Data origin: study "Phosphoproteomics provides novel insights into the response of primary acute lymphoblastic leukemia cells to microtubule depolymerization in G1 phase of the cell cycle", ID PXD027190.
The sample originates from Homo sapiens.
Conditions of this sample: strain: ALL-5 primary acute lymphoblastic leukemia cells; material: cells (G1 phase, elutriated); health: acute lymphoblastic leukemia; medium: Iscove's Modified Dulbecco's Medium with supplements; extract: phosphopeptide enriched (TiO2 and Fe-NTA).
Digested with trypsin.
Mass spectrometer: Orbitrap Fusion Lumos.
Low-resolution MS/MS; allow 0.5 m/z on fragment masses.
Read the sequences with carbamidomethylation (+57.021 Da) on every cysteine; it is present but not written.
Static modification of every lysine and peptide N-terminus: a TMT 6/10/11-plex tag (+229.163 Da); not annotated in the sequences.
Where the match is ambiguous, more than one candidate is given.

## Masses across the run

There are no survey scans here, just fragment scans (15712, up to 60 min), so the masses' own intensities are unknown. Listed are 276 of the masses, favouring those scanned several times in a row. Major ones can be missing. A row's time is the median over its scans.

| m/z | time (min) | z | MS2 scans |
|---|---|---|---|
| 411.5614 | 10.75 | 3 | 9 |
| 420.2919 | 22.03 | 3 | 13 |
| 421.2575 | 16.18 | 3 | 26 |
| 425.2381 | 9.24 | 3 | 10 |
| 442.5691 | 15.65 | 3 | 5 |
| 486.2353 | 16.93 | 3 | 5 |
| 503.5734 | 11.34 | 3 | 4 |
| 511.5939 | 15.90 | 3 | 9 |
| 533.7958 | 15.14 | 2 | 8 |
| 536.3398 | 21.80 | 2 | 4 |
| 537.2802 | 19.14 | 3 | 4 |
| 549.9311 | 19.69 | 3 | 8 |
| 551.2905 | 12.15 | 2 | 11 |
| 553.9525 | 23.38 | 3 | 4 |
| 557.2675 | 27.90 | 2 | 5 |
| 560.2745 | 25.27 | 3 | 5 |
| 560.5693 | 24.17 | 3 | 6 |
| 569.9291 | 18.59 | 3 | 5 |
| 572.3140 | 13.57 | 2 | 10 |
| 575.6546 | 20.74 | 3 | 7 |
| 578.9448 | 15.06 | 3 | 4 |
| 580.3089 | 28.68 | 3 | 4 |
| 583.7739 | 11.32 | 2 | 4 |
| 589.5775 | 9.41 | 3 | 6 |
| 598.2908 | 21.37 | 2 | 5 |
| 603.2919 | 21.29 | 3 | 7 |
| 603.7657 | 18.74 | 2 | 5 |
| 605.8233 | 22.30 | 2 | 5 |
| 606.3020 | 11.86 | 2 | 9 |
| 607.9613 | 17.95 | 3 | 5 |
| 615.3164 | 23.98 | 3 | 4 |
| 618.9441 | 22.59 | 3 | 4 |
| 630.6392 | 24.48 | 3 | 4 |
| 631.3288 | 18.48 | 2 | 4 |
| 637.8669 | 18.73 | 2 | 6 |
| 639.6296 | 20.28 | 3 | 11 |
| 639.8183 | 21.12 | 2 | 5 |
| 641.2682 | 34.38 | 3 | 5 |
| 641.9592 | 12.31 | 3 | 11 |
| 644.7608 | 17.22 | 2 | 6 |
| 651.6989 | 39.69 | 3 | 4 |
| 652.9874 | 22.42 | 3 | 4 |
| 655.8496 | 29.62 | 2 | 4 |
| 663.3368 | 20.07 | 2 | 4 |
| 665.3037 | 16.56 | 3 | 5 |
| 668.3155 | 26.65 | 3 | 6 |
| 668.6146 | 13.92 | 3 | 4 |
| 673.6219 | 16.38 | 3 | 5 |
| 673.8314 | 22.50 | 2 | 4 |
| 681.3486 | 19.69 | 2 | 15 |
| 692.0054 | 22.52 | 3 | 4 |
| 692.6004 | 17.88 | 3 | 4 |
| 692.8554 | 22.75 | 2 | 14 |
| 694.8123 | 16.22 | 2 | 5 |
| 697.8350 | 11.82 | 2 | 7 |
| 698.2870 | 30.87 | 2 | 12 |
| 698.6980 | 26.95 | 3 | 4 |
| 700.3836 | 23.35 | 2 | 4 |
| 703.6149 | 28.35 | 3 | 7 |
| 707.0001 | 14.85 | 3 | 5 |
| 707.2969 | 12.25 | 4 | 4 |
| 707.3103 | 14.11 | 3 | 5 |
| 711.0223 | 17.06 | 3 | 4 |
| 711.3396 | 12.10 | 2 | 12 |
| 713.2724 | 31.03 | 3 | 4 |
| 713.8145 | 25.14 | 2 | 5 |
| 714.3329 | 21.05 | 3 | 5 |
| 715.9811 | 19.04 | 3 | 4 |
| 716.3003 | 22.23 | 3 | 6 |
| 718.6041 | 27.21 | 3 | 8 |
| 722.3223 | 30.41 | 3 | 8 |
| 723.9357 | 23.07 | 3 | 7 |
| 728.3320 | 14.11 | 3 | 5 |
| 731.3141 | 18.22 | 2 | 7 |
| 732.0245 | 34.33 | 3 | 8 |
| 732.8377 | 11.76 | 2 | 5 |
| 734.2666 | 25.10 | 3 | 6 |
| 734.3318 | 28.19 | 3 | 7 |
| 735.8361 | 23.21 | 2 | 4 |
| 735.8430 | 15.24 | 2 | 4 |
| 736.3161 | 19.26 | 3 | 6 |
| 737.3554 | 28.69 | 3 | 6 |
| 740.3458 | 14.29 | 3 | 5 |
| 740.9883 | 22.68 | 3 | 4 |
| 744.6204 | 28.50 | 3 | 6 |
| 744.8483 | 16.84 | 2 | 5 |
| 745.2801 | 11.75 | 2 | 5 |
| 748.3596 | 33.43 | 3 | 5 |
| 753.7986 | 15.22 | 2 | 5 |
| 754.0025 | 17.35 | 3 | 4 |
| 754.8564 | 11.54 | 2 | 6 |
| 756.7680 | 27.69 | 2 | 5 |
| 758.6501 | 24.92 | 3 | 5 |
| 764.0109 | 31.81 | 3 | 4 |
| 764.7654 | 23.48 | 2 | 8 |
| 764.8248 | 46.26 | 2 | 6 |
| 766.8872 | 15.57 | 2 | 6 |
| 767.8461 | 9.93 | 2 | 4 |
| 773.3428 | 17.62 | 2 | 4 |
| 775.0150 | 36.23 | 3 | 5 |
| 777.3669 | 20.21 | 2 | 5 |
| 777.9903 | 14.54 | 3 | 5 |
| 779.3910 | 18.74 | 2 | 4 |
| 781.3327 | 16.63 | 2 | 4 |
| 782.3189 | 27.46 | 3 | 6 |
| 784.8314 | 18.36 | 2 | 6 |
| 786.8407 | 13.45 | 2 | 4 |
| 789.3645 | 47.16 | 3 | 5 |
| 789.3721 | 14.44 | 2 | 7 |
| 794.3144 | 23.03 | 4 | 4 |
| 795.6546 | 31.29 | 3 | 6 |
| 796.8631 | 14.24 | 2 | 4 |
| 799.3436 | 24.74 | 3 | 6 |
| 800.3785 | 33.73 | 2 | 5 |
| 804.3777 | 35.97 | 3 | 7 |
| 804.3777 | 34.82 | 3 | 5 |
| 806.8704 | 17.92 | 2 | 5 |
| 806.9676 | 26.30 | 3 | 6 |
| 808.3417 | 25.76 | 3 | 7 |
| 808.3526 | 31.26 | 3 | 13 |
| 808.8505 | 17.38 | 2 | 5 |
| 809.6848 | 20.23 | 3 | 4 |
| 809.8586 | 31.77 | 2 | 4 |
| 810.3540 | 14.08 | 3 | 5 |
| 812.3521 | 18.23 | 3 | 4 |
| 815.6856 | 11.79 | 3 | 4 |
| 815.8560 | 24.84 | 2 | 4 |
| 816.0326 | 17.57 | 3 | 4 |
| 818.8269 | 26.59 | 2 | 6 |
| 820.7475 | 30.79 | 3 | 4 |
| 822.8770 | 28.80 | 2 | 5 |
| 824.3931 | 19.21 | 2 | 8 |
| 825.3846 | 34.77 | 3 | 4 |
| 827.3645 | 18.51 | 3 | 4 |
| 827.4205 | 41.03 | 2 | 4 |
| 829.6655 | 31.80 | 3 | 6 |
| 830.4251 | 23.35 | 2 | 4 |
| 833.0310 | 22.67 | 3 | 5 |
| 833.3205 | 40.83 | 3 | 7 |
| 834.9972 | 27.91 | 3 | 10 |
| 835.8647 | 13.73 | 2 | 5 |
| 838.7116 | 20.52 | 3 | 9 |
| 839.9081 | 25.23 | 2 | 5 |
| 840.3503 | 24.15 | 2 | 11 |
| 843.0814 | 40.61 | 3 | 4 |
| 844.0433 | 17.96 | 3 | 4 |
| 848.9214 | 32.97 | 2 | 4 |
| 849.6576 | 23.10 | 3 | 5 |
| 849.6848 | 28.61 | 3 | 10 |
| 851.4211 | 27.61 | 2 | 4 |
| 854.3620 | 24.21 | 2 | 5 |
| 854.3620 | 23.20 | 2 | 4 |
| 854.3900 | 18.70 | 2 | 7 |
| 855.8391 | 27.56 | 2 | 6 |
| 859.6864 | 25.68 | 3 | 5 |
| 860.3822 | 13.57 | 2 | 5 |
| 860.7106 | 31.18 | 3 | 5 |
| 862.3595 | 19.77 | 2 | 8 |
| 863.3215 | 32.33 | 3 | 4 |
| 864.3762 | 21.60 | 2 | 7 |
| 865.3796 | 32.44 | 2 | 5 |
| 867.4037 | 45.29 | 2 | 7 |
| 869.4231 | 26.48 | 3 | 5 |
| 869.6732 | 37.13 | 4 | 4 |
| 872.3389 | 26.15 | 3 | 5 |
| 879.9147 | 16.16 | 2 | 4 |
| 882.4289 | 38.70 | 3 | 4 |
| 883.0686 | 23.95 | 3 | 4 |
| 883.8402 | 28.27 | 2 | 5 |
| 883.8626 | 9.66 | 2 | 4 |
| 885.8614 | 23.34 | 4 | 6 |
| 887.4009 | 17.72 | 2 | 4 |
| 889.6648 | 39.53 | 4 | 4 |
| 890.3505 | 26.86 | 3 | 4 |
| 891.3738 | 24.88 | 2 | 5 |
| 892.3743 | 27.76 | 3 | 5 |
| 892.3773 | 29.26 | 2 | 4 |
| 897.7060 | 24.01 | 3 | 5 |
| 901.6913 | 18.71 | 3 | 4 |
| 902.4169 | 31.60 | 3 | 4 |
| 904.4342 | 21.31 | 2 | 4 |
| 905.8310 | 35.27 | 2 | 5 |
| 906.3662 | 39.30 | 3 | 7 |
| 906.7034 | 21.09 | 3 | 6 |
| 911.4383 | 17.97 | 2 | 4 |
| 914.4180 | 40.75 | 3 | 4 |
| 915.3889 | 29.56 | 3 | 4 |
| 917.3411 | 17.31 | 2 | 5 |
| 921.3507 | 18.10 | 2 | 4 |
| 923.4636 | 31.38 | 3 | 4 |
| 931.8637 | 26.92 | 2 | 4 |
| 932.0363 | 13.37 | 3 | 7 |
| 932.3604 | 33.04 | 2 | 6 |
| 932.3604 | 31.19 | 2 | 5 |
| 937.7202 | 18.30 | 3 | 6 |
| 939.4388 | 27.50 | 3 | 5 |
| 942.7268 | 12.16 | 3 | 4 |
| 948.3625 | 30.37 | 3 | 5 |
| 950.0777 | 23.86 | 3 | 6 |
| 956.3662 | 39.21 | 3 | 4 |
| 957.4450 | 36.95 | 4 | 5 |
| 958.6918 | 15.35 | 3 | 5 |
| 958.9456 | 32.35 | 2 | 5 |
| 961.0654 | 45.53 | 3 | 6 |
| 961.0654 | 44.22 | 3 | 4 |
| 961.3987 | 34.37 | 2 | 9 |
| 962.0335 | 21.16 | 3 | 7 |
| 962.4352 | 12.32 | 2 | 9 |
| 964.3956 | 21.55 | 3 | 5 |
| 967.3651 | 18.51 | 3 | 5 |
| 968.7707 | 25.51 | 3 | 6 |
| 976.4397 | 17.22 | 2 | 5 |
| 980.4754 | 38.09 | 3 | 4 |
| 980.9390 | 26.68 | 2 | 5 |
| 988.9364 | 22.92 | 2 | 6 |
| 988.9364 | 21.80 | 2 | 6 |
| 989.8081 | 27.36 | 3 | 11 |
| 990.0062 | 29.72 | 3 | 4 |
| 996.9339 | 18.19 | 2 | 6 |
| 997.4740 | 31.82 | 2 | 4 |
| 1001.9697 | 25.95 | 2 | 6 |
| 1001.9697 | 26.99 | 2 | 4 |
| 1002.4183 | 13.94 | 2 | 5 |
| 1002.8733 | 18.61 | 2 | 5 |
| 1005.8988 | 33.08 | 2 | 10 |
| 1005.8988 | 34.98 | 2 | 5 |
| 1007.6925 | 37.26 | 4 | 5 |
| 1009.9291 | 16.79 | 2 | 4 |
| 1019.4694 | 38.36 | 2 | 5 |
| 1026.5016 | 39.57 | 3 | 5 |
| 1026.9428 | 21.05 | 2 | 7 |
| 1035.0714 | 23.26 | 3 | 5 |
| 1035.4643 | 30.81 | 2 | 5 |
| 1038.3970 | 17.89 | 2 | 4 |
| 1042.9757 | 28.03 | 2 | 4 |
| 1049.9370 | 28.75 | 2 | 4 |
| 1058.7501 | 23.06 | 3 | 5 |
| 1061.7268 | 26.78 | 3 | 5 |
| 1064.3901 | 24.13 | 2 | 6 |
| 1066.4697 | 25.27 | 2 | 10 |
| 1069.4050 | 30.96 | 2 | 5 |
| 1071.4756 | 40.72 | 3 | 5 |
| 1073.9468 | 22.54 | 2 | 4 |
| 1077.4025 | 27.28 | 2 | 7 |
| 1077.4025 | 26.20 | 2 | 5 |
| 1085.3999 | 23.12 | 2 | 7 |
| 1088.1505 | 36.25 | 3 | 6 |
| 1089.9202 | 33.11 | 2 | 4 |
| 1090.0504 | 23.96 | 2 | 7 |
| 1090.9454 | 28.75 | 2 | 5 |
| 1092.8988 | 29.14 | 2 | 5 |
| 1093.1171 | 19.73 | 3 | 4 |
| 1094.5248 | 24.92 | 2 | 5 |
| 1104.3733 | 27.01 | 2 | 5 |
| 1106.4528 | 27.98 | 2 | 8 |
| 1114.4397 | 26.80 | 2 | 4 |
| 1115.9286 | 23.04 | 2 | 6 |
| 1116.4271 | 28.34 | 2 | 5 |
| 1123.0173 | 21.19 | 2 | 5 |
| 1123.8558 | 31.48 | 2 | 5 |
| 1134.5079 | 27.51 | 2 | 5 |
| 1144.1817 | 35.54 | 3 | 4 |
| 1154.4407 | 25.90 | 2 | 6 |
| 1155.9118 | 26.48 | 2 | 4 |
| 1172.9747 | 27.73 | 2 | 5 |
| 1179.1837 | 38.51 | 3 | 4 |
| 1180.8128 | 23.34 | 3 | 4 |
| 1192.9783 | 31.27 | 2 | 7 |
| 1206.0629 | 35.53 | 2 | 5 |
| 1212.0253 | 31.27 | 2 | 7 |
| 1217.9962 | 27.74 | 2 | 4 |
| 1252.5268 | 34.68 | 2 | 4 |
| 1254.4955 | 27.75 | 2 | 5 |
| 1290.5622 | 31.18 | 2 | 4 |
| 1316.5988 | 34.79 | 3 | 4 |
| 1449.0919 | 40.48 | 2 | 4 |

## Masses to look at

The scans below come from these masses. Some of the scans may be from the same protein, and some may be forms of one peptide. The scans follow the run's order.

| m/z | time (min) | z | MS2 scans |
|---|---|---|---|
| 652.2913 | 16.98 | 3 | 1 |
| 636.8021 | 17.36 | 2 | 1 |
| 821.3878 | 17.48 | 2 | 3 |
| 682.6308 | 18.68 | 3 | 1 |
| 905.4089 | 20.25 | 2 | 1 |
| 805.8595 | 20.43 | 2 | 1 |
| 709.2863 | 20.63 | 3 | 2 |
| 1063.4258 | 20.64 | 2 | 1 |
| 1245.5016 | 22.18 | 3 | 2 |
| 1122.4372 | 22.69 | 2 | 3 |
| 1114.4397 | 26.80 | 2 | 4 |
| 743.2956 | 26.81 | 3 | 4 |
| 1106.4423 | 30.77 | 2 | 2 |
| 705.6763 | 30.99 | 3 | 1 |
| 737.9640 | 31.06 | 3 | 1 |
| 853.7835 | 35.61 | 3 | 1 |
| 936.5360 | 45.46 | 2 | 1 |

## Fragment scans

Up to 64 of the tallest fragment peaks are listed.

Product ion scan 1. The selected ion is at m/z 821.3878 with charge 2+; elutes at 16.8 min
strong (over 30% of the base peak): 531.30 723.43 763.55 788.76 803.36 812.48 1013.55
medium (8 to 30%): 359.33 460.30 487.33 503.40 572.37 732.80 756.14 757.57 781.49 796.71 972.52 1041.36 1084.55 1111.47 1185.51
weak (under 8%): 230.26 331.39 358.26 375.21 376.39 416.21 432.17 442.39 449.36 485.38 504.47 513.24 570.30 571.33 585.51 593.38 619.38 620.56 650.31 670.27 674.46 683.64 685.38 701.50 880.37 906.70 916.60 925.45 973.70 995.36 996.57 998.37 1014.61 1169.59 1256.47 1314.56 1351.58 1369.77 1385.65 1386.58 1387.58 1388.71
What each peak is: a1 (331.39), y3-NH3 (358.26), b1 (359.33), y3 (375.21), b2 (460.30), y4-H2O (485.38), y4 or a3 (503.40), b3-H2O (513.24), b3 (531.30), y5-H3PO4 (572.37), y12-H3PO4^2 (593.38), y5 (670.27), b5 (685.38), y6-H3PO4 (701.50), p-H2O^2 (812.48), y9-H3PO4 (916.60), b8 (972.52), b8+i (973.70), y10-H3PO4 (1013.55), y11-H3PO4 (1084.55), y10 (1111.47), b10-H3PO4 (1169.59), y12-H3PO4 (1185.51), b12-H3PO4 (1369.77)
Best candidate: ETAPGGTES[Phospho]QSLR
Match confidence: 98%
Alternatives: none in contention

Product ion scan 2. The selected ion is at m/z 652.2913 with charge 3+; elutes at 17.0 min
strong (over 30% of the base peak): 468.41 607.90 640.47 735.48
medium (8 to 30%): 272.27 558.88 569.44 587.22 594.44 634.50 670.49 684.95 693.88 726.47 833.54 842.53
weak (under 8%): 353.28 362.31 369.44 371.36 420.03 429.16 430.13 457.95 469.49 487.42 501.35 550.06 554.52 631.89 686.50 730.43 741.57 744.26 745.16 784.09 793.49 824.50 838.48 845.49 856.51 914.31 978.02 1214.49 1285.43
What each peak is: y2 (272.27), y3 (371.36), y4 (468.41), y4+i (469.49), b2 (487.42), b7-H3PO4^2 (501.35), b8-H3PO4^2 (558.88), y5 (569.44), b9-H3PO4^2 (594.44), b8^2 (607.90), b9-H2O^2 (634.50), y6 (670.49), b10-H2O^2 (684.95), b10^2 (693.88), b4 (730.43), y7 (741.57), b12-H2O^2 (784.09), b13-H2O^2 (833.54), b5 (845.49), y8 (856.51), b8 (1214.49)
Best candidate: QENEDS[Phospho]SDATTPVPR
Match confidence: 80%
Alternatives: QENEDSS[Phospho]DATTPVPR (prob. 15%)
The fragments leave the site open.

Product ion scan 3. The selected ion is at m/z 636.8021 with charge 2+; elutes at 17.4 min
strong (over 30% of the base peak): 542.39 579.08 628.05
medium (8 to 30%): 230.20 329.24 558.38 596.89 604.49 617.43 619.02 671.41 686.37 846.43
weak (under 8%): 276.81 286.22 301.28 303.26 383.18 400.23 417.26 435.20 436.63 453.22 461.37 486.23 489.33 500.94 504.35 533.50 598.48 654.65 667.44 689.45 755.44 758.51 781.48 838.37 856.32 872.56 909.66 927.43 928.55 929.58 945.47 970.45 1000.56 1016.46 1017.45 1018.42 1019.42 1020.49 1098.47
What each peak is: a1 (301.28), y2 (303.26), b1 (329.24), y3-NH3 (400.23), y3 (417.26), b2 (489.33), y4 (504.35), b3-H3PO4 (558.38), y5 (617.43), p-H2O^2 (628.05), b4-H3PO4 (671.41), y6-H3PO4 (686.37), b5-H3PO4 (758.51), b5-H2O (838.37), y7-H3PO4 (846.43), b6-H3PO4 (872.56), b6 (970.45), b7-H3PO4 (1000.56)
Best candidate: VCS[Phospho]LSNQR
Match confidence: 95%
Alternatives: none in contention

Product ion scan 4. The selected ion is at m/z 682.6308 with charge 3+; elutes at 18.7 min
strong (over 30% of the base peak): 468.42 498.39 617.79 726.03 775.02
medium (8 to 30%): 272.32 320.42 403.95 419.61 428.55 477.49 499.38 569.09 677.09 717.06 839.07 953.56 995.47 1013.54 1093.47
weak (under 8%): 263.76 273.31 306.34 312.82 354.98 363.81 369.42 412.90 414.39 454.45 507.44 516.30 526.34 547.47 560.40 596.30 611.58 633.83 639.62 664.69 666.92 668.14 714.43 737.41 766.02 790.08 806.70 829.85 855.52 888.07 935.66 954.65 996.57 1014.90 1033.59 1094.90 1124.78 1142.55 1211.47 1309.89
What each peak is: b3-H3PO4^2 (263.76), y2 (272.32), b4-H3PO4^2 (320.42), b5-H2O^2 (403.95), b6-H3PO4^2 (428.55), b6-H2O^2 (468.42), b6^2 (477.49), y4 (498.39), y4+i (499.38), y9^2 (547.47), b8-H3PO4^2 (560.40), b9-H3PO4^2 (617.79), b4-H3PO4 (639.62), b9^2 (666.92), p-H2O^3 (677.09), y6 (714.43), b11-H3PO4^2 (726.03), b4 (737.41), b11-H2O^2 (766.02), b11^2 (775.02), b13-H3PO4^2 (839.07), b6-H3PO4 (855.52), b6 (953.56), b6+i (954.65), y9-H3PO4 (995.47), b7-NH3 (1033.59), y9 (1093.47)
Best candidate: RAS[Phospho]ISEPS[Phospho]DTDPEPR
Match confidence: 80%
Alternatives: RAS[Phospho]IS[Phospho]EPSDTDPEPR (prob. 15%)
The fragments leave the site open.

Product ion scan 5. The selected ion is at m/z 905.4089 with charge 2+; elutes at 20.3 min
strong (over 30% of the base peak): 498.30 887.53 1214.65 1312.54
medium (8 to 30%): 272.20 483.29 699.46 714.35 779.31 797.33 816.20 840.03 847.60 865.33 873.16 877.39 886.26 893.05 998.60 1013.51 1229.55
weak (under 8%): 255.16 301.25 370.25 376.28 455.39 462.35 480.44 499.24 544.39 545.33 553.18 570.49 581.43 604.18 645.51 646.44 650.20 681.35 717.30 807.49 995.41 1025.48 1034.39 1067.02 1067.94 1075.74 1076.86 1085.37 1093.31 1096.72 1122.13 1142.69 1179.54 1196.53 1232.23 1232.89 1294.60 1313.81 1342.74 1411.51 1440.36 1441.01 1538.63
What each peak is: y2 (272.20), b1 (301.25), b2-H3PO4 (370.25), b3-H3PO4 (483.29), y4 (498.30), y4+i (499.24), b4-H3PO4 (570.49), b3 (581.43), b5-H3PO4 (699.46), y6 (714.35), b5-H2O (779.31), b5 (797.33), b6-NH3 (877.39), b8-H3PO4 (998.60), y9 (1013.51), y10 (1142.69), b9-H2O (1179.54), b10-H3PO4 (1214.65), y11 (1229.55), b10-H2O (1294.60), b10 (1312.54), y12 (1342.74), b12 (1538.63)
Best candidate: AS[Phospho]ISEPSDTDPEPR
Match confidence: 99%
Alternatives: none in contention

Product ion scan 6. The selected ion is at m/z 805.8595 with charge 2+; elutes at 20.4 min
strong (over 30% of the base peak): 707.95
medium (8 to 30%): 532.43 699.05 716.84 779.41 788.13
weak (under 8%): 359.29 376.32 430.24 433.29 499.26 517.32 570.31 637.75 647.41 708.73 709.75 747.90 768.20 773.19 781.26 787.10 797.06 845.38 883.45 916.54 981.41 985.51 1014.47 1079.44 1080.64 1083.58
What each peak is: y1 (376.32), b2 (430.24), y2 (433.29), b3-H3PO4 (499.26), y3 (532.43), b4-H3PO4 (570.31), y4 (647.41), b5-H2O (779.41), p-H2O^2 (797.06), y6-H3PO4 (845.38), y7-H3PO4 (916.54), b7-H3PO4 (981.41), y8-H3PO4 (1083.58)
Best candidate: EAS[Phospho]AES[Phospho]DVGK
Match confidence: 99%
Alternatives: none in contention

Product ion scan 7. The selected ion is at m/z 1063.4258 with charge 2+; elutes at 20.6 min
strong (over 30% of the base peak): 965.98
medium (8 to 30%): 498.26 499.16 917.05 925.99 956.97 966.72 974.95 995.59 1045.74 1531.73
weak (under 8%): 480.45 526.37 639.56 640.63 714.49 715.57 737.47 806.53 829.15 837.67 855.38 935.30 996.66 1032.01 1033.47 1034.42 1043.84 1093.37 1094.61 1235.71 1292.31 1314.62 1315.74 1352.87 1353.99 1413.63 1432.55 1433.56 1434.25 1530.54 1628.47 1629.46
Relative to scan 5, the neutral mass is about 316.03 Da heavier. Recurring here: scan 5's y4 and y6. Shifted by that mass: that scan's b10 to 1628.47 (b11 here).
What each peak is: y4 (498.26), y4+i (499.16), b3-H3PO4 (526.37), b4-H3PO4 (639.56), b4-H3PO4+i (640.63), y6 (714.49), y6+i (715.57), b5-H3PO4 (806.53), b6-H3PO4 (935.30), y9-H3PO4 (995.59), y9-H3PO4+i (996.66), b6 (1033.47), b6+i (1034.42), y9 (1093.37), b9-H3PO4 (1314.62), b9-H3PO4+i (1315.74), b11-H3PO4 (1530.54), b11 (1628.47)
Best candidate: RAS[Phospho]IS[Phospho]EPS[Phospho]DTDPEPR
Match confidence: 75%
Alternatives: something else (prob. 25%)

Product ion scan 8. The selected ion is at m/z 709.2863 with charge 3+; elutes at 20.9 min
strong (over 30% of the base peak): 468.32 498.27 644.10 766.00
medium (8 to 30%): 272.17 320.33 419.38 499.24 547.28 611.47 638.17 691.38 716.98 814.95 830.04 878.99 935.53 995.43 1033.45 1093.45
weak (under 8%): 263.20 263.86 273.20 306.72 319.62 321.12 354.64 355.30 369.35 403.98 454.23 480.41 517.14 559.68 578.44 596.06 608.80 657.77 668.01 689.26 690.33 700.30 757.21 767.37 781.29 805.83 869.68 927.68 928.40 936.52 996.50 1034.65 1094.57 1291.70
What each peak is: b3-H3PO4^2 (263.86), y2 (272.17), b4-H3PO4^2 (320.33), b4^2 (369.35), b5-H3PO4^2 (403.98), b6-H3PO4^2 (468.32), y4 (498.27), y4+i (499.24), y9^2 (547.28), y10^2 (611.47), b9-H3PO4^2 (657.77), b10^2 (757.21), b11-H3PO4^2 (766.00), b11-H2O^2 (805.83), b11^2 (814.95), b13-H3PO4^2 (878.99), b6-H3PO4 (935.53), b6-H3PO4+i (936.52), y9-H3PO4 (995.43), b6 (1033.45), b6+i (1034.65), y9 (1093.45), y9+i (1094.57)
Best candidate: RAS[Phospho]IS[Phospho]EPS[Phospho]DTDPEPR
Match confidence: 85%
Alternatives: RAS[Phospho]IS[Phospho]EPSDT[Phospho]DPEPR (prob. 15%)
The fragments leave the site open.

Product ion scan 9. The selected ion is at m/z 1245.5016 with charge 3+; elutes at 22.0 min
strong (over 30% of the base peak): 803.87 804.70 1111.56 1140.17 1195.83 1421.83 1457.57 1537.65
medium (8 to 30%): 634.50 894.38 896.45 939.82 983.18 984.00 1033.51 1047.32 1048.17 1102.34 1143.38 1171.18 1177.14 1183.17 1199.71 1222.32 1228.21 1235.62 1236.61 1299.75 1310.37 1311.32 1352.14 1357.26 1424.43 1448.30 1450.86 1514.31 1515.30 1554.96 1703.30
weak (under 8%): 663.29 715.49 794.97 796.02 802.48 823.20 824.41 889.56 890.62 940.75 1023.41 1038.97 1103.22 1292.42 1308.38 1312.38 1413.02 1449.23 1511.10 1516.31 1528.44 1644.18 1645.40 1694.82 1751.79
What each peak is: y5 (663.29), b5 (715.49), b6 (802.48), b15^2 (803.87), y6 (823.20), b7 (889.56), y7 (894.38), b18^2 (939.82), b19^2 (983.18), y8 (1023.41), b9 (1033.51), b20^2 (1047.32), y20^2 (1143.38), y22^2 (1222.32), b11 (1235.62), b11+i (1236.61), y24^2 (1308.38), y11 (1310.37), y11+i (1311.32), b14 (1450.86), y12 (1457.57), y13 (1514.31)
Best candidate: TPSLSSSGSSDGGTRPSSSQQGFGDDEACS[Phospho]M[Oxidation]DTN
Match confidence: 55%
Alternatives: TPSLSSSGSSDGGTRPSSSQQGFGDDEACSM[Oxidation]DT[Phospho]N (prob. 40%)
The fragments leave the site open.

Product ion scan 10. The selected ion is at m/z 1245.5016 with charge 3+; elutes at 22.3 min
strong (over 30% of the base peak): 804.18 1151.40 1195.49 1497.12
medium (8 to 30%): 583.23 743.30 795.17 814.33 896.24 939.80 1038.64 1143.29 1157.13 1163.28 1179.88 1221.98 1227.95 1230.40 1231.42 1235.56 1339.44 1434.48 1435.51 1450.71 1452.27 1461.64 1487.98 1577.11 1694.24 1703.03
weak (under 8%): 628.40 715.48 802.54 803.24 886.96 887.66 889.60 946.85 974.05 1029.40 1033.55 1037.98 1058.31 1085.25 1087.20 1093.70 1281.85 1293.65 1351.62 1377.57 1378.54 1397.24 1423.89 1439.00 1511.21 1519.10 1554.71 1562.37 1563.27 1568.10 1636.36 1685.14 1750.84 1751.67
What each peak is: y5 (583.23), b4 (628.40), b5 (715.48), y6 (743.30), b6 (802.54), b15^2 (804.18), y7 (814.33), b17-H3PO4^2 (886.96), b7 (889.60), b19-H3PO4^2 (974.05), b9 (1033.55), b20-H3PO4^2 (1037.98), y9 (1058.31), b20^2 (1087.20), y20^2 (1143.29), b21^2 (1151.40), b22^2 (1179.88), y22^2 (1221.98), y11 (1230.40), y11+i (1231.42), b11 (1235.56), b24^2 (1281.85), b25^2 (1339.44), y25^2 (1351.62), y12 (1377.57), y12+i (1378.54), y13 (1434.48), y13+i (1435.51), b14 (1450.71), b27-H2O^2 (1452.27), b28^2 (1497.12), b29^2 (1577.11), y33^2 (1703.03), b32^2 (1751.67)
Best candidate: TPSLSSSGSSDGGTRPS[Phospho]SSQQGFGDDEACSM[Oxidation]DTN
Match confidence: 40%
Alternatives: TPSLSSSGSSDGGTRPSSS[Phospho]QQGFGDDEACSM[Oxidation]DTN (prob. 25%); TPSLSSSGSSDGGTRPSS[Phospho]SQQGFGDDEACSM[Oxidation]DTN (prob. 20%)
The fragments leave the site open.

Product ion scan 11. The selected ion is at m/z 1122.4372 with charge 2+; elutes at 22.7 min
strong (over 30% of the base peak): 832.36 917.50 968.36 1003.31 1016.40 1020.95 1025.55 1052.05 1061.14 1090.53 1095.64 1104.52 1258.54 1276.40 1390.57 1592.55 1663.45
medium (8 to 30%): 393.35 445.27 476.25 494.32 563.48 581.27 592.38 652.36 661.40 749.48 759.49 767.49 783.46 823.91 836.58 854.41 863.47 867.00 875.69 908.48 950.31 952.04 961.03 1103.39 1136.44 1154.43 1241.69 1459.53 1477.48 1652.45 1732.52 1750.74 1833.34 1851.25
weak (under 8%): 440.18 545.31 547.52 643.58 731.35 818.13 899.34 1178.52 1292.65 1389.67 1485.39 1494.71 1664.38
What each peak is: y4 (393.35), b3 (445.27), y5-H2O (476.25), y5 (494.32), y6 (581.27), b4 (592.38), y7 (652.36), b5-H3PO4 (661.40), a5 (731.35), b5 (759.49), y8 (767.49), y9 (854.41), y10-H2O (950.31), y10 (968.36), b7 (1003.31), b8 (1090.53), y11-H2O (1136.44), y11 (1154.43), b9-H3PO4 (1178.52), y12 (1241.69), b9-H2O (1258.54), b9 (1276.40), b10-H3PO4 (1292.65), b10 (1390.57), b11-H2O (1459.53), b11 (1477.48), y14 (1485.39), b12-H3PO4 (1494.71), b12 (1592.55), y15 (1652.45), b13 (1663.45), b13+i (1664.38), b14-H2O (1732.52), b14 (1750.74)
Best candidate: SGAM[Oxidation]S[Phospho]PM[Oxidation]SWNSDASTSEAS
Match confidence: 99%
Alternatives: none in contention

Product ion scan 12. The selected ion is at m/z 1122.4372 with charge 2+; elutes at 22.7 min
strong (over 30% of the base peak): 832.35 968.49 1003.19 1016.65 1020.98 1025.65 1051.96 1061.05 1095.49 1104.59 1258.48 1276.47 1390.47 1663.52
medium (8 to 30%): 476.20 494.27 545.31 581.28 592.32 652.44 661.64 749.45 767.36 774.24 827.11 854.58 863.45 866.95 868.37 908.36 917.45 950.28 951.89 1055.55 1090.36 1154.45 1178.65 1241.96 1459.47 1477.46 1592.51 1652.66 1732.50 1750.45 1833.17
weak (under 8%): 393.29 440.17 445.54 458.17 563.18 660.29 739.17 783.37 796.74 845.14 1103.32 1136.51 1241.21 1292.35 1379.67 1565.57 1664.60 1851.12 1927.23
The same precursor as scan 11 and at about the same time. The peaks in common include that scan's y4, y5, y6, y7, y8, y9, y10 and y11.
What each peak is: y4 (393.29), y5-H2O (476.20), y5 (494.27), y6-H2O (563.18), y6 (581.28), b4 (592.32), y7 (652.44), y8 (767.36), y9 (854.58), y10-H2O (950.28), y10 (968.49), b7 (1003.19), b8 (1090.36), y11-H2O (1136.51), y11 (1154.45), b9-H3PO4 (1178.65), b9-H2O (1258.48), b9 (1276.47), b10-H3PO4 (1292.35), b11-H3PO4 (1379.67), b10 (1390.47), b11-H2O (1459.47), b11 (1477.46), b13-H3PO4 (1565.57), b12 (1592.51), y15 or b14-H3PO4 (1652.66), b13 (1663.52), b13+i (1664.60), b14-H2O (1732.50), b14 (1750.45)
Best candidate: SGAM[Oxidation]S[Phospho]PM[Oxidation]SWNSDASTSEAS
Match confidence: 98%
Alternatives: none in contention

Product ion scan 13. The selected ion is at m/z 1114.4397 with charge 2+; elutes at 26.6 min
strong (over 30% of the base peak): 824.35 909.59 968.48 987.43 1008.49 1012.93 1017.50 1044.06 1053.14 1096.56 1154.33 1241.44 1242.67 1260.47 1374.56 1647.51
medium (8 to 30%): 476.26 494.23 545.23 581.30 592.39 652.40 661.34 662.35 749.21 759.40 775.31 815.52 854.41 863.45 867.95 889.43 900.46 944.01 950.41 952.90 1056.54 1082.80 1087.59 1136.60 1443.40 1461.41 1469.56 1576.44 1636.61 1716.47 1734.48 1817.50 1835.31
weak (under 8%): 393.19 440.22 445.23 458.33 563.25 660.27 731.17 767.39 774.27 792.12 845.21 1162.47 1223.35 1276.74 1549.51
Against scan 11, the neutral mass is about 16.00 Da lighter. Shared peaks include that scan's y5, y6, y7, y8, y9, y10, y11 and y12. Shifted by that mass: that scan's b7 to 987.43, b9 to 1260.47, b10 to 1374.56, b11 to 1461.41, b12 to 1576.44.
What each peak is: y4 (393.19), b3 (445.23), y5 (494.23), y6-H2O (563.25), y6 (581.30), b4 (592.39), y7 (652.40), b5-H3PO4 (661.34), b5-H3PO4+i (662.35), a5 (731.17), y8-H2O (749.21), b5 (759.40), y8 (767.39), y9 (854.41), b7-H3PO4 (889.43), y10-H2O (950.41), y10 (968.48), b7 (987.43), b8-H2O (1056.54), y11 (1154.33), b9-H3PO4 (1162.47), y12-H2O (1223.35), y12 (1241.44), b9 (1260.47), b10-H3PO4 (1276.74), b10 (1374.56), b11-H2O (1443.40), b11 (1461.41), y14 (1469.56), b13-H3PO4 (1549.51), b12 (1576.44), y15 or b14-H3PO4 (1636.61), b13 (1647.51), b14-H2O (1716.47), b14 (1734.48), b15-H2O (1817.50)
Best candidate: SGAM[Oxidation]S[Phospho]PMSWNSDASTSEAS
Match confidence: 99%
Alternatives: none in contention

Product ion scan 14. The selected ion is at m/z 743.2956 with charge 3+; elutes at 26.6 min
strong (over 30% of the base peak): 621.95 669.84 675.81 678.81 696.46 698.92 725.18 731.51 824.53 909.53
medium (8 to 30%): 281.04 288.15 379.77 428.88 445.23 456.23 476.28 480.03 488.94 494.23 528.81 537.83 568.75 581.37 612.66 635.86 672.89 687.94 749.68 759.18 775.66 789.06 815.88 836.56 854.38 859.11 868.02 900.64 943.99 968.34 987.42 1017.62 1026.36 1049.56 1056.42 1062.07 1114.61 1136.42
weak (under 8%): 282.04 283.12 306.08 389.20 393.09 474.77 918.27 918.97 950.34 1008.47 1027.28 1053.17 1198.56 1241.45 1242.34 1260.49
The same neutral mass as scan 13, at another charge and at about the same time. Shared peaks include that scan's b7, b9, y4, y5, y6, y9, y10 and y12.
What each peak is: y3-H2O (288.15), y3 (306.08), y4 (393.09), b6^2 (428.88), b3 (445.23), y5-H2O (476.28), y5 (494.23), y6 (581.37), b9-H2O^2 (621.95), b10-H2O^2 (678.81), b10^2 (687.94), b11^2 (731.51), b5 (759.18), b13-H3PO4^2 (775.66), b12^2 (789.06), b13^2 (824.53), y9 (854.38), b14-H2O^2 (859.11), b14^2 (868.02), b15-H2O^2 (909.53), b15^2 (918.27), y10-H2O (950.34), y10 (968.34), b7 (987.42), b17-H2O^2 (1017.62), b17^2 (1026.36), b18-H2O^2 (1053.17), b8-H2O (1056.42), b18^2 (1062.07), y12 (1241.45), b9 (1260.49)
Best candidate: SGAM[Oxidation]S[Phospho]PMSWNSDASTSEAS
Match confidence: 80%
Alternatives: SGAMS[Phospho]PM[Oxidation]SWNSDASTSEAS (prob. 5%); something else (prob. 15%)
The fragments leave the site open.

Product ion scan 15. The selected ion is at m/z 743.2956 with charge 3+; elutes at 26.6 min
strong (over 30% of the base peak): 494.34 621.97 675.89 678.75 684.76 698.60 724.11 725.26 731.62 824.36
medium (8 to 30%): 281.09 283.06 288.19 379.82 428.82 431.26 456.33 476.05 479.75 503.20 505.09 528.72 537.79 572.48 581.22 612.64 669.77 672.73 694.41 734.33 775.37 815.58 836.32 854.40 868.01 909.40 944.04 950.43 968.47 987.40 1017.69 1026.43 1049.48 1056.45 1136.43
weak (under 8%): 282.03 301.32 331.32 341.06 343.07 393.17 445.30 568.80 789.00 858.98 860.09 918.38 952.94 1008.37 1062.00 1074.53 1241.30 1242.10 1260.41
The same neutral mass as scan 13, at another charge and at about the same time. Recurring here: scan 13's b3, b7, b9, y4, y5, y6, y9 and y10.
What each peak is: y3-H2O (288.19), y4 (393.17), b3 (445.30), y5 (494.34), y11-H2O^2 (568.80), y6 (581.22), b9-H2O^2 (621.97), b10-H2O^2 (678.75), b11^2 (731.62), b13-H3PO4^2 (775.37), b12^2 (789.00), b13-H2O^2 (815.58), b13^2 (824.36), y9 (854.40), b14-H2O^2 (858.98), b14^2 (868.01), b15-H2O^2 (909.40), b15^2 (918.38), b16-H2O^2 (952.94), y10 (968.47), b7 (987.40), b17-H2O^2 (1017.69), b17^2 (1026.43), b8-H2O (1056.45), b18^2 (1062.00), b8 (1074.53), b9 (1260.41)
Best candidate: SGAM[Oxidation]S[Phospho]PMSWNSDASTSEAS
Match confidence: 80%
Alternatives: S[Phospho]GAM[Oxidation]SPMSWNSDASTSEAS (prob. 5%)
The fragments leave the site open.

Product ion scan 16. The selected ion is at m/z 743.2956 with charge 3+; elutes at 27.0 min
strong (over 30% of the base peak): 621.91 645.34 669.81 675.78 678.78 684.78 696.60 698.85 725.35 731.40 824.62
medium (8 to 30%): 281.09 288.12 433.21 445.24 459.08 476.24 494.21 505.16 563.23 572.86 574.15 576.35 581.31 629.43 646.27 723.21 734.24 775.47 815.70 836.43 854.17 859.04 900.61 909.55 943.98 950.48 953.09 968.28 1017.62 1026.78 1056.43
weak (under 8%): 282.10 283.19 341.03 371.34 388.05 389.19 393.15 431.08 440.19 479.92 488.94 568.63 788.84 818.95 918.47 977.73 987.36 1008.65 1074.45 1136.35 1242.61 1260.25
Same neutral mass as scan 13, in a different charge state and at about the same time. A modification may sit on another residue here, which would move the fragments between the two sites. The peaks in common include scan 13's b3, b7, y4, y5, y6, y9 and y10.
What each peak is: y3-H2O (288.12), y4 (393.15), b3 (445.24), y5-H2O (476.24), y5 (494.21), y6-H2O (563.23), b4 (576.35), y6 (581.31), b9-H2O^2 (621.91), b5-H3PO4 (645.34), b5-H3PO4+i (646.27), b10-H2O^2 (678.78), b5-H2O (725.35), b11^2 (731.40), b13-H3PO4^2 (775.47), b12^2 (788.84), b14-H3PO4^2 (818.95), b13^2 (824.62), y9 (854.17), b14-H2O^2 (859.04), b15-H2O^2 (909.55), b15^2 (918.47), b16-H2O^2 (953.09), y10 (968.28), b17-H3PO4^2 (977.73), b7 (987.36), b17-H2O^2 (1017.62), b17^2 (1026.78), b8-H2O (1056.43), b8 (1074.45), y11-H2O (1136.35), b9-H2O (1242.61)
Best candidate: SGAMS[Phospho]PM[Oxidation]SWNSDASTSEAS
Match confidence: 95%
Alternatives: none in contention

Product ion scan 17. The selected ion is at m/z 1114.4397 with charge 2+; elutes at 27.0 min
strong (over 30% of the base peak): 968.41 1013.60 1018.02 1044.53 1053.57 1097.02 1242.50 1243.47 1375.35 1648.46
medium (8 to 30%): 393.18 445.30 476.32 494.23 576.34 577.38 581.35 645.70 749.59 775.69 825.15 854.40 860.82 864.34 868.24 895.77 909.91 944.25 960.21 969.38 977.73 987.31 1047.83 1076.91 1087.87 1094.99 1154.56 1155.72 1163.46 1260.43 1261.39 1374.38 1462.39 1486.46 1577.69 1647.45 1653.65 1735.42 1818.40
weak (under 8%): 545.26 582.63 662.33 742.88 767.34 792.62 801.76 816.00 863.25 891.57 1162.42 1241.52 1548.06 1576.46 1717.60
The same precursor as scan 13 and at about the same time. A modification may sit on another residue here, which would move the fragments between the two sites. Recurring here: that scan's y4, y5, y6, y8, y9, y10, y11 and y12.
What each peak is: y4 (393.18), b3 (445.30), y5-H2O (476.32), y5 (494.23), b4 (576.34), b4+i (577.38), y6 (581.35), y8 (767.34), y9 (854.40), y10 (968.41), b7 (987.31), y11 (1154.56), b9-H3PO4 (1162.42), y12 (1241.52), b9-H2O (1242.50), b9 (1260.43), b10 (1374.38), b12 (1576.46), b13 (1647.45), b14-NH3 (1717.60)
Best candidate: SGAMS[Phospho]PM[Oxidation]SWNSDASTSEAS
Match confidence: 98%
Alternatives: none in contention

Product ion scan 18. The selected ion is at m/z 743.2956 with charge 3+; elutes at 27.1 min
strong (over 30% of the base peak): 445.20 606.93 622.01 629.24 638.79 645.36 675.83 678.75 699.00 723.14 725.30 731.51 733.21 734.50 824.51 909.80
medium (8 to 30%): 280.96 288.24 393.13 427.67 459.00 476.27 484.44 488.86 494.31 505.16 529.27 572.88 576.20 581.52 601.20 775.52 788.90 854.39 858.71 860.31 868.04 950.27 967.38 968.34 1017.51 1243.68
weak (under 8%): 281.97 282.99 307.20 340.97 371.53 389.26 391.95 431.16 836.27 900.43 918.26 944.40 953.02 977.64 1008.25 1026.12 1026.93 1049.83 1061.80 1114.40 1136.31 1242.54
The same precursor as scan 16 and at about the same time. Recurring here: scan 16's b4, b11^2, b12^2, b13^2, y4, y5, y9 and y10.
What each peak is: y3-H2O (288.24), y4 (393.13), b3 (445.20), y5-H2O (476.27), y5 (494.31), b4 (576.20), b9-H2O^2 (622.01), b10-H3PO4^2 (638.79), b5-H3PO4 (645.36), b10-H2O^2 (678.75), b5-H2O (725.30), b11^2 (731.51), b13-H3PO4^2 (775.52), b12^2 (788.90), b13^2 (824.51), y9 (854.39), b14^2 (868.04), b16-H2O^2 (953.02), y10 (968.34), b17-H3PO4^2 (977.64), b17-H2O^2 (1017.51), b9-H2O (1242.54)
Best candidate: SGAMS[Phospho]PM[Oxidation]SWNSDASTSEAS
Match confidence: 85%
Alternatives: something else (prob. 15%)

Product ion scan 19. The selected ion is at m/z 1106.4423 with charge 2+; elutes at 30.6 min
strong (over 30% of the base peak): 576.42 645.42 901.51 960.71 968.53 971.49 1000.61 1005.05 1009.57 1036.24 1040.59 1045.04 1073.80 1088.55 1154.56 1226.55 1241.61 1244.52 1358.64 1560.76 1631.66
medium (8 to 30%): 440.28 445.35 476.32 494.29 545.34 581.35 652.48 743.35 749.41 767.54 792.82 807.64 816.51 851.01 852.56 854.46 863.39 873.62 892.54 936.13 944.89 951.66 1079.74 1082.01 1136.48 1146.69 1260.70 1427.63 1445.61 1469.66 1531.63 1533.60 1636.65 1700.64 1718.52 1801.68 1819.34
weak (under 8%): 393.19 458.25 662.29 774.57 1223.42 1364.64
Against scan 13, this peptide measures about 15.99 Da lighter. Recurring here: scan 13's y6, y7, y8, y9, y10, y11, y12 and y14. Shifted by that mass: scan 13's b4 to 576.42, b5 to 743.35, b7 to 971.49, b9 to 1244.52, b10 to 1358.64.
What each peak is: y4 (393.19), b3 (445.35), y5-H2O (476.32), y5 (494.29), b4 (576.42), y6 (581.35), b5-H3PO4 (645.42), y7 (652.48), b5 (743.35), y8-H2O (749.41), y8 (767.54), y9 (854.46), b7-H3PO4 (873.62), y10 (968.53), b7 (971.49), b8-H2O (1040.59), y11-H2O (1136.48), b9-H3PO4 (1146.69), y11 (1154.56), y12-H2O (1223.42), b9-H2O (1226.55), y12 (1241.61), b9 (1244.52), b10-H3PO4 (1260.70), b10 (1358.64), b11-H2O (1427.63), b11 (1445.61), y14 (1469.66), b12 (1560.76), b13 (1631.66), y15 (1636.65)
Best candidate: SGAMS[Phospho]PMSWNSDASTSEAS
Match confidence: 99%
Alternatives: none in contention

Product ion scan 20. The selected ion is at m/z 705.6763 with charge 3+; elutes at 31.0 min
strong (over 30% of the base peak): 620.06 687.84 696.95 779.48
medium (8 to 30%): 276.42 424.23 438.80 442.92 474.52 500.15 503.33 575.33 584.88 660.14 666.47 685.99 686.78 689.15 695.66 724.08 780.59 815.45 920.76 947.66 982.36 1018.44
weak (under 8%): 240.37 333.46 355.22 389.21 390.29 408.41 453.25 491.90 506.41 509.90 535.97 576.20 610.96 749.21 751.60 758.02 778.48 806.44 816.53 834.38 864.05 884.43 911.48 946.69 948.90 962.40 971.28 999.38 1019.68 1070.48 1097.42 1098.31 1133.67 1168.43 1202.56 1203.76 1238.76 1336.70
What each peak is: y2 (276.42), y3 (389.21), y7^2 (408.41), b5^2 (438.80), y8-H3PO4^2 (442.92), b6^2 (474.52), y8^2 (491.90), y9-H3PO4^2 (500.15), y4 (503.33), b2 (506.41), y10-H3PO4^2 (535.97), y10^2 (584.88), y12-H3PO4^2 or y11^2 (620.06), y12-H2O^2 or y12-NH3^2 (660.14), b3 (666.47), b12-H3PO4^2 (758.02), b4 (779.48), b4+i (780.59), y7 (815.45), y7+i (816.53), b13^2 (864.05), y8-H3PO4 (884.43), b14-H2O^2 (911.48), b14^2 (920.76), b6 (947.66), b15^2 (971.28), y8 (982.36), y9-H3PO4 (999.38), b7 (1018.44), y10-H3PO4 (1070.48), y9 (1097.42), y9+i (1098.31), b8 (1133.67), y10 (1168.43), b9-H3PO4 (1202.56), b9-H3PO4+i (1203.76), y12-H3PO4 (1238.76), y12 (1336.70)
Best candidate: YLCIPAADS[Phospho]PSQNLTR
Match confidence: 95%
Alternatives: none in contention

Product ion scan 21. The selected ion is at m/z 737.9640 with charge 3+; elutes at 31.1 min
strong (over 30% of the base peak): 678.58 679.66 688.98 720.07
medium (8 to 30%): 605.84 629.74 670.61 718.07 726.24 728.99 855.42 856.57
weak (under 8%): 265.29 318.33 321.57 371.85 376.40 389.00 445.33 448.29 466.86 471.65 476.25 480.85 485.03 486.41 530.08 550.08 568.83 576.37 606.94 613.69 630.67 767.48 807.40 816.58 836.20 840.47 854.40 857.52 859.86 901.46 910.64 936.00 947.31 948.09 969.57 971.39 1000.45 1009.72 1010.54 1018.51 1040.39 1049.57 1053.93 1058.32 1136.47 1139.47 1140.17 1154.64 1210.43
Same neutral mass as scan 19, at another charge and at about the same time. Shared peaks include scan 19's b3, b4, b7 and y9.
What each peak is: b3 (445.33), y5-H2O (476.25), b4 (576.37), b10-H2O^2 or b18-H3PO4^3 (670.61), b10^2 (679.66), b5-NH3 or y14-H2O^2 (726.24), b13^2 (816.58), b6 (840.47), y9 (854.40), b14^2 (859.86), b15-H2O^2 (901.46), b17-H3PO4^2 (969.57), b7 (971.39), b17^2 (1018.51), b8-H2O (1040.39)
Best candidate: SGAMS[Phospho]PMSWNSDASTSEAS
Match confidence: 90%
Alternatives: none in contention

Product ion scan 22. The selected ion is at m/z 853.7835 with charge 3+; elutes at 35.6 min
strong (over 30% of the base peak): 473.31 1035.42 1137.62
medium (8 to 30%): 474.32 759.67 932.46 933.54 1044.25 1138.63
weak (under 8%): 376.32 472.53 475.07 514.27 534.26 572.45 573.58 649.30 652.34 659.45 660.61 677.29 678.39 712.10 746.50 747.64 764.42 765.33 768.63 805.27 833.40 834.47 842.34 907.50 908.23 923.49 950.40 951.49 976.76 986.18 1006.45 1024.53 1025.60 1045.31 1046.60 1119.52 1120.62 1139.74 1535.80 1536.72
What each peak is: y1 (376.32), y2 (473.31), y2+i (474.32), y3 (572.45), y3+i (573.58), y4 (659.45), y4+i (660.61), y11^2 (712.10), y5 (746.50), y5+i (747.64), b12-H2O^2 or y12-H2O^2 (759.67), b14^2 (907.50), b6 (923.49), b17-H2O^2 (1035.42), b17^2 (1044.25), b8-H2O (1119.52), b8 (1137.62), b8+i (1138.63)
Best candidate: LS[Phospho]GDQITLPTTVDYSSVPK
Match confidence: 95%
Alternatives: none in contention

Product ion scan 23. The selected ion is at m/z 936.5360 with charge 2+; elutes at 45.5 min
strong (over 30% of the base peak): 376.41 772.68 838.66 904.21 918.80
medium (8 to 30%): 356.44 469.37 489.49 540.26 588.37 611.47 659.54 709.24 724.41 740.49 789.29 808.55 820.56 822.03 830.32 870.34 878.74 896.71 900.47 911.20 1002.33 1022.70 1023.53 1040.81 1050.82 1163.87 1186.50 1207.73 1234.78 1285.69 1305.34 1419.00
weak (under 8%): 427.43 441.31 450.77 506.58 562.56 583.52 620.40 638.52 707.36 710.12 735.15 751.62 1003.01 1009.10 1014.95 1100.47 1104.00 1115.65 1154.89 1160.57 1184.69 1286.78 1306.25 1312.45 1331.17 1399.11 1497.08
What each peak is: b2-H3PO4 (356.44), y1 (376.41), b3-H3PO4 (469.37), y2 (489.49), b5-H3PO4 (611.47), b4-H2O (620.40), b4 (638.52), y4 (659.54), y5 (772.68), y7 (1050.82), b9-H3PO4 (1115.65), y8 (1163.87), y9 (1234.78), b12-H3PO4 (1399.11), y11 (1419.00), b12 (1497.08)
Best candidate: GS[Phospho]LAALYDLAVLK
Match confidence: 99%
Alternatives: none in contention

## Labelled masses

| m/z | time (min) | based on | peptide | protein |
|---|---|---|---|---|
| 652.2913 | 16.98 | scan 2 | QENEDS[Phospho]SDATTPVPR (site uncertain) | NFRKB |
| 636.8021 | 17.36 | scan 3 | VCS[Phospho]LSNQR | ITPRID2 |
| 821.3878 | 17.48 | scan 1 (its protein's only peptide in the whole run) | ETAPGGTES[Phospho]QSLR | ARHGAP18 (rests on one peptide) |
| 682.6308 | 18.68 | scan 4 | RAS[Phospho]ISEPS[Phospho]DTDPEPR (site uncertain) | STK11IP |
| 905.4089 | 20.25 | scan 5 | AS[Phospho]ISEPSDTDPEPR | STK11IP |
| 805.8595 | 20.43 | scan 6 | EAS[Phospho]AES[Phospho]DVGK | ITPRID2 |
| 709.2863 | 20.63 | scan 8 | RAS[Phospho]IS[Phospho]EPS[Phospho]DTDPEPR (site uncertain) | STK11IP |
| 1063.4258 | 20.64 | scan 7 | RAS[Phospho]IS[Phospho]EPS[Phospho]DTDPEPR (uncertain) | STK11IP, if the peptide is right |
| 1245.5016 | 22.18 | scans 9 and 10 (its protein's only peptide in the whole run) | TPSLSSSGSSDGGTRPSSSQQGFGDDEACS[Phospho]M[Oxidation]DTN (site uncertain) | USP4 (rests on one peptide) |
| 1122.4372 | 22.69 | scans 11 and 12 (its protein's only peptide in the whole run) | SGAM[Oxidation]S[Phospho]PM[Oxidation]SWNSDASTSEAS | FADD (rests on one peptide) |
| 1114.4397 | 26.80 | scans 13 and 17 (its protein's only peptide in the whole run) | SGAM[Oxidation]S[Phospho]PMSWNSDASTSEAS | FADD (rests on one peptide) |
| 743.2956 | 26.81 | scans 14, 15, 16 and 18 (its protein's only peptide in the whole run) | SGAMS[Phospho]PM[Oxidation]SWNSDASTSEAS | FADD (rests on one peptide) |
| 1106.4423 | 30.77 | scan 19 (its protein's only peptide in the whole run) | SGAMS[Phospho]PMSWNSDASTSEAS | FADD (rests on one peptide) |
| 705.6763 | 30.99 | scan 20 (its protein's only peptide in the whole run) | YLCIPAADS[Phospho]PSQNLTR | DUSP22 (rests on one peptide) |
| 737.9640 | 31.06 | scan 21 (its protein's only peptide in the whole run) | SGAMS[Phospho]PMSWNSDASTSEAS | FADD (rests on one peptide) |
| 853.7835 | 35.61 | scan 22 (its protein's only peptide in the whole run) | LS[Phospho]GDQITLPTTVDYSSVPK | EBAG9 (rests on one peptide) |
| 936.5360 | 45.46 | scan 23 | GS[Phospho]LAALYDLAVLK | NFRKB |

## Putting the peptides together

- Scans 2 and 23: 2 peptides of Nuclear factor related to kappa-B-binding protein (NFRKB, Q6P4R8). These scans cover residues 297-309 and 489-503 of its 1299 residues.
- Scans 3 and 6: 2 peptides of Protein ITPRID2 (ITPRID2, P28290). These scans cover residues 639-648 and 702-709 of its 1259 residues.
- Scans 4, 5 and 8: 2 peptides of Serine/threonine-protein kinase 11-interacting protein (STK11IP, Q8N1F8). These scans cover residues 385-399 of its 1088 residues. Scan 7 may belong here too.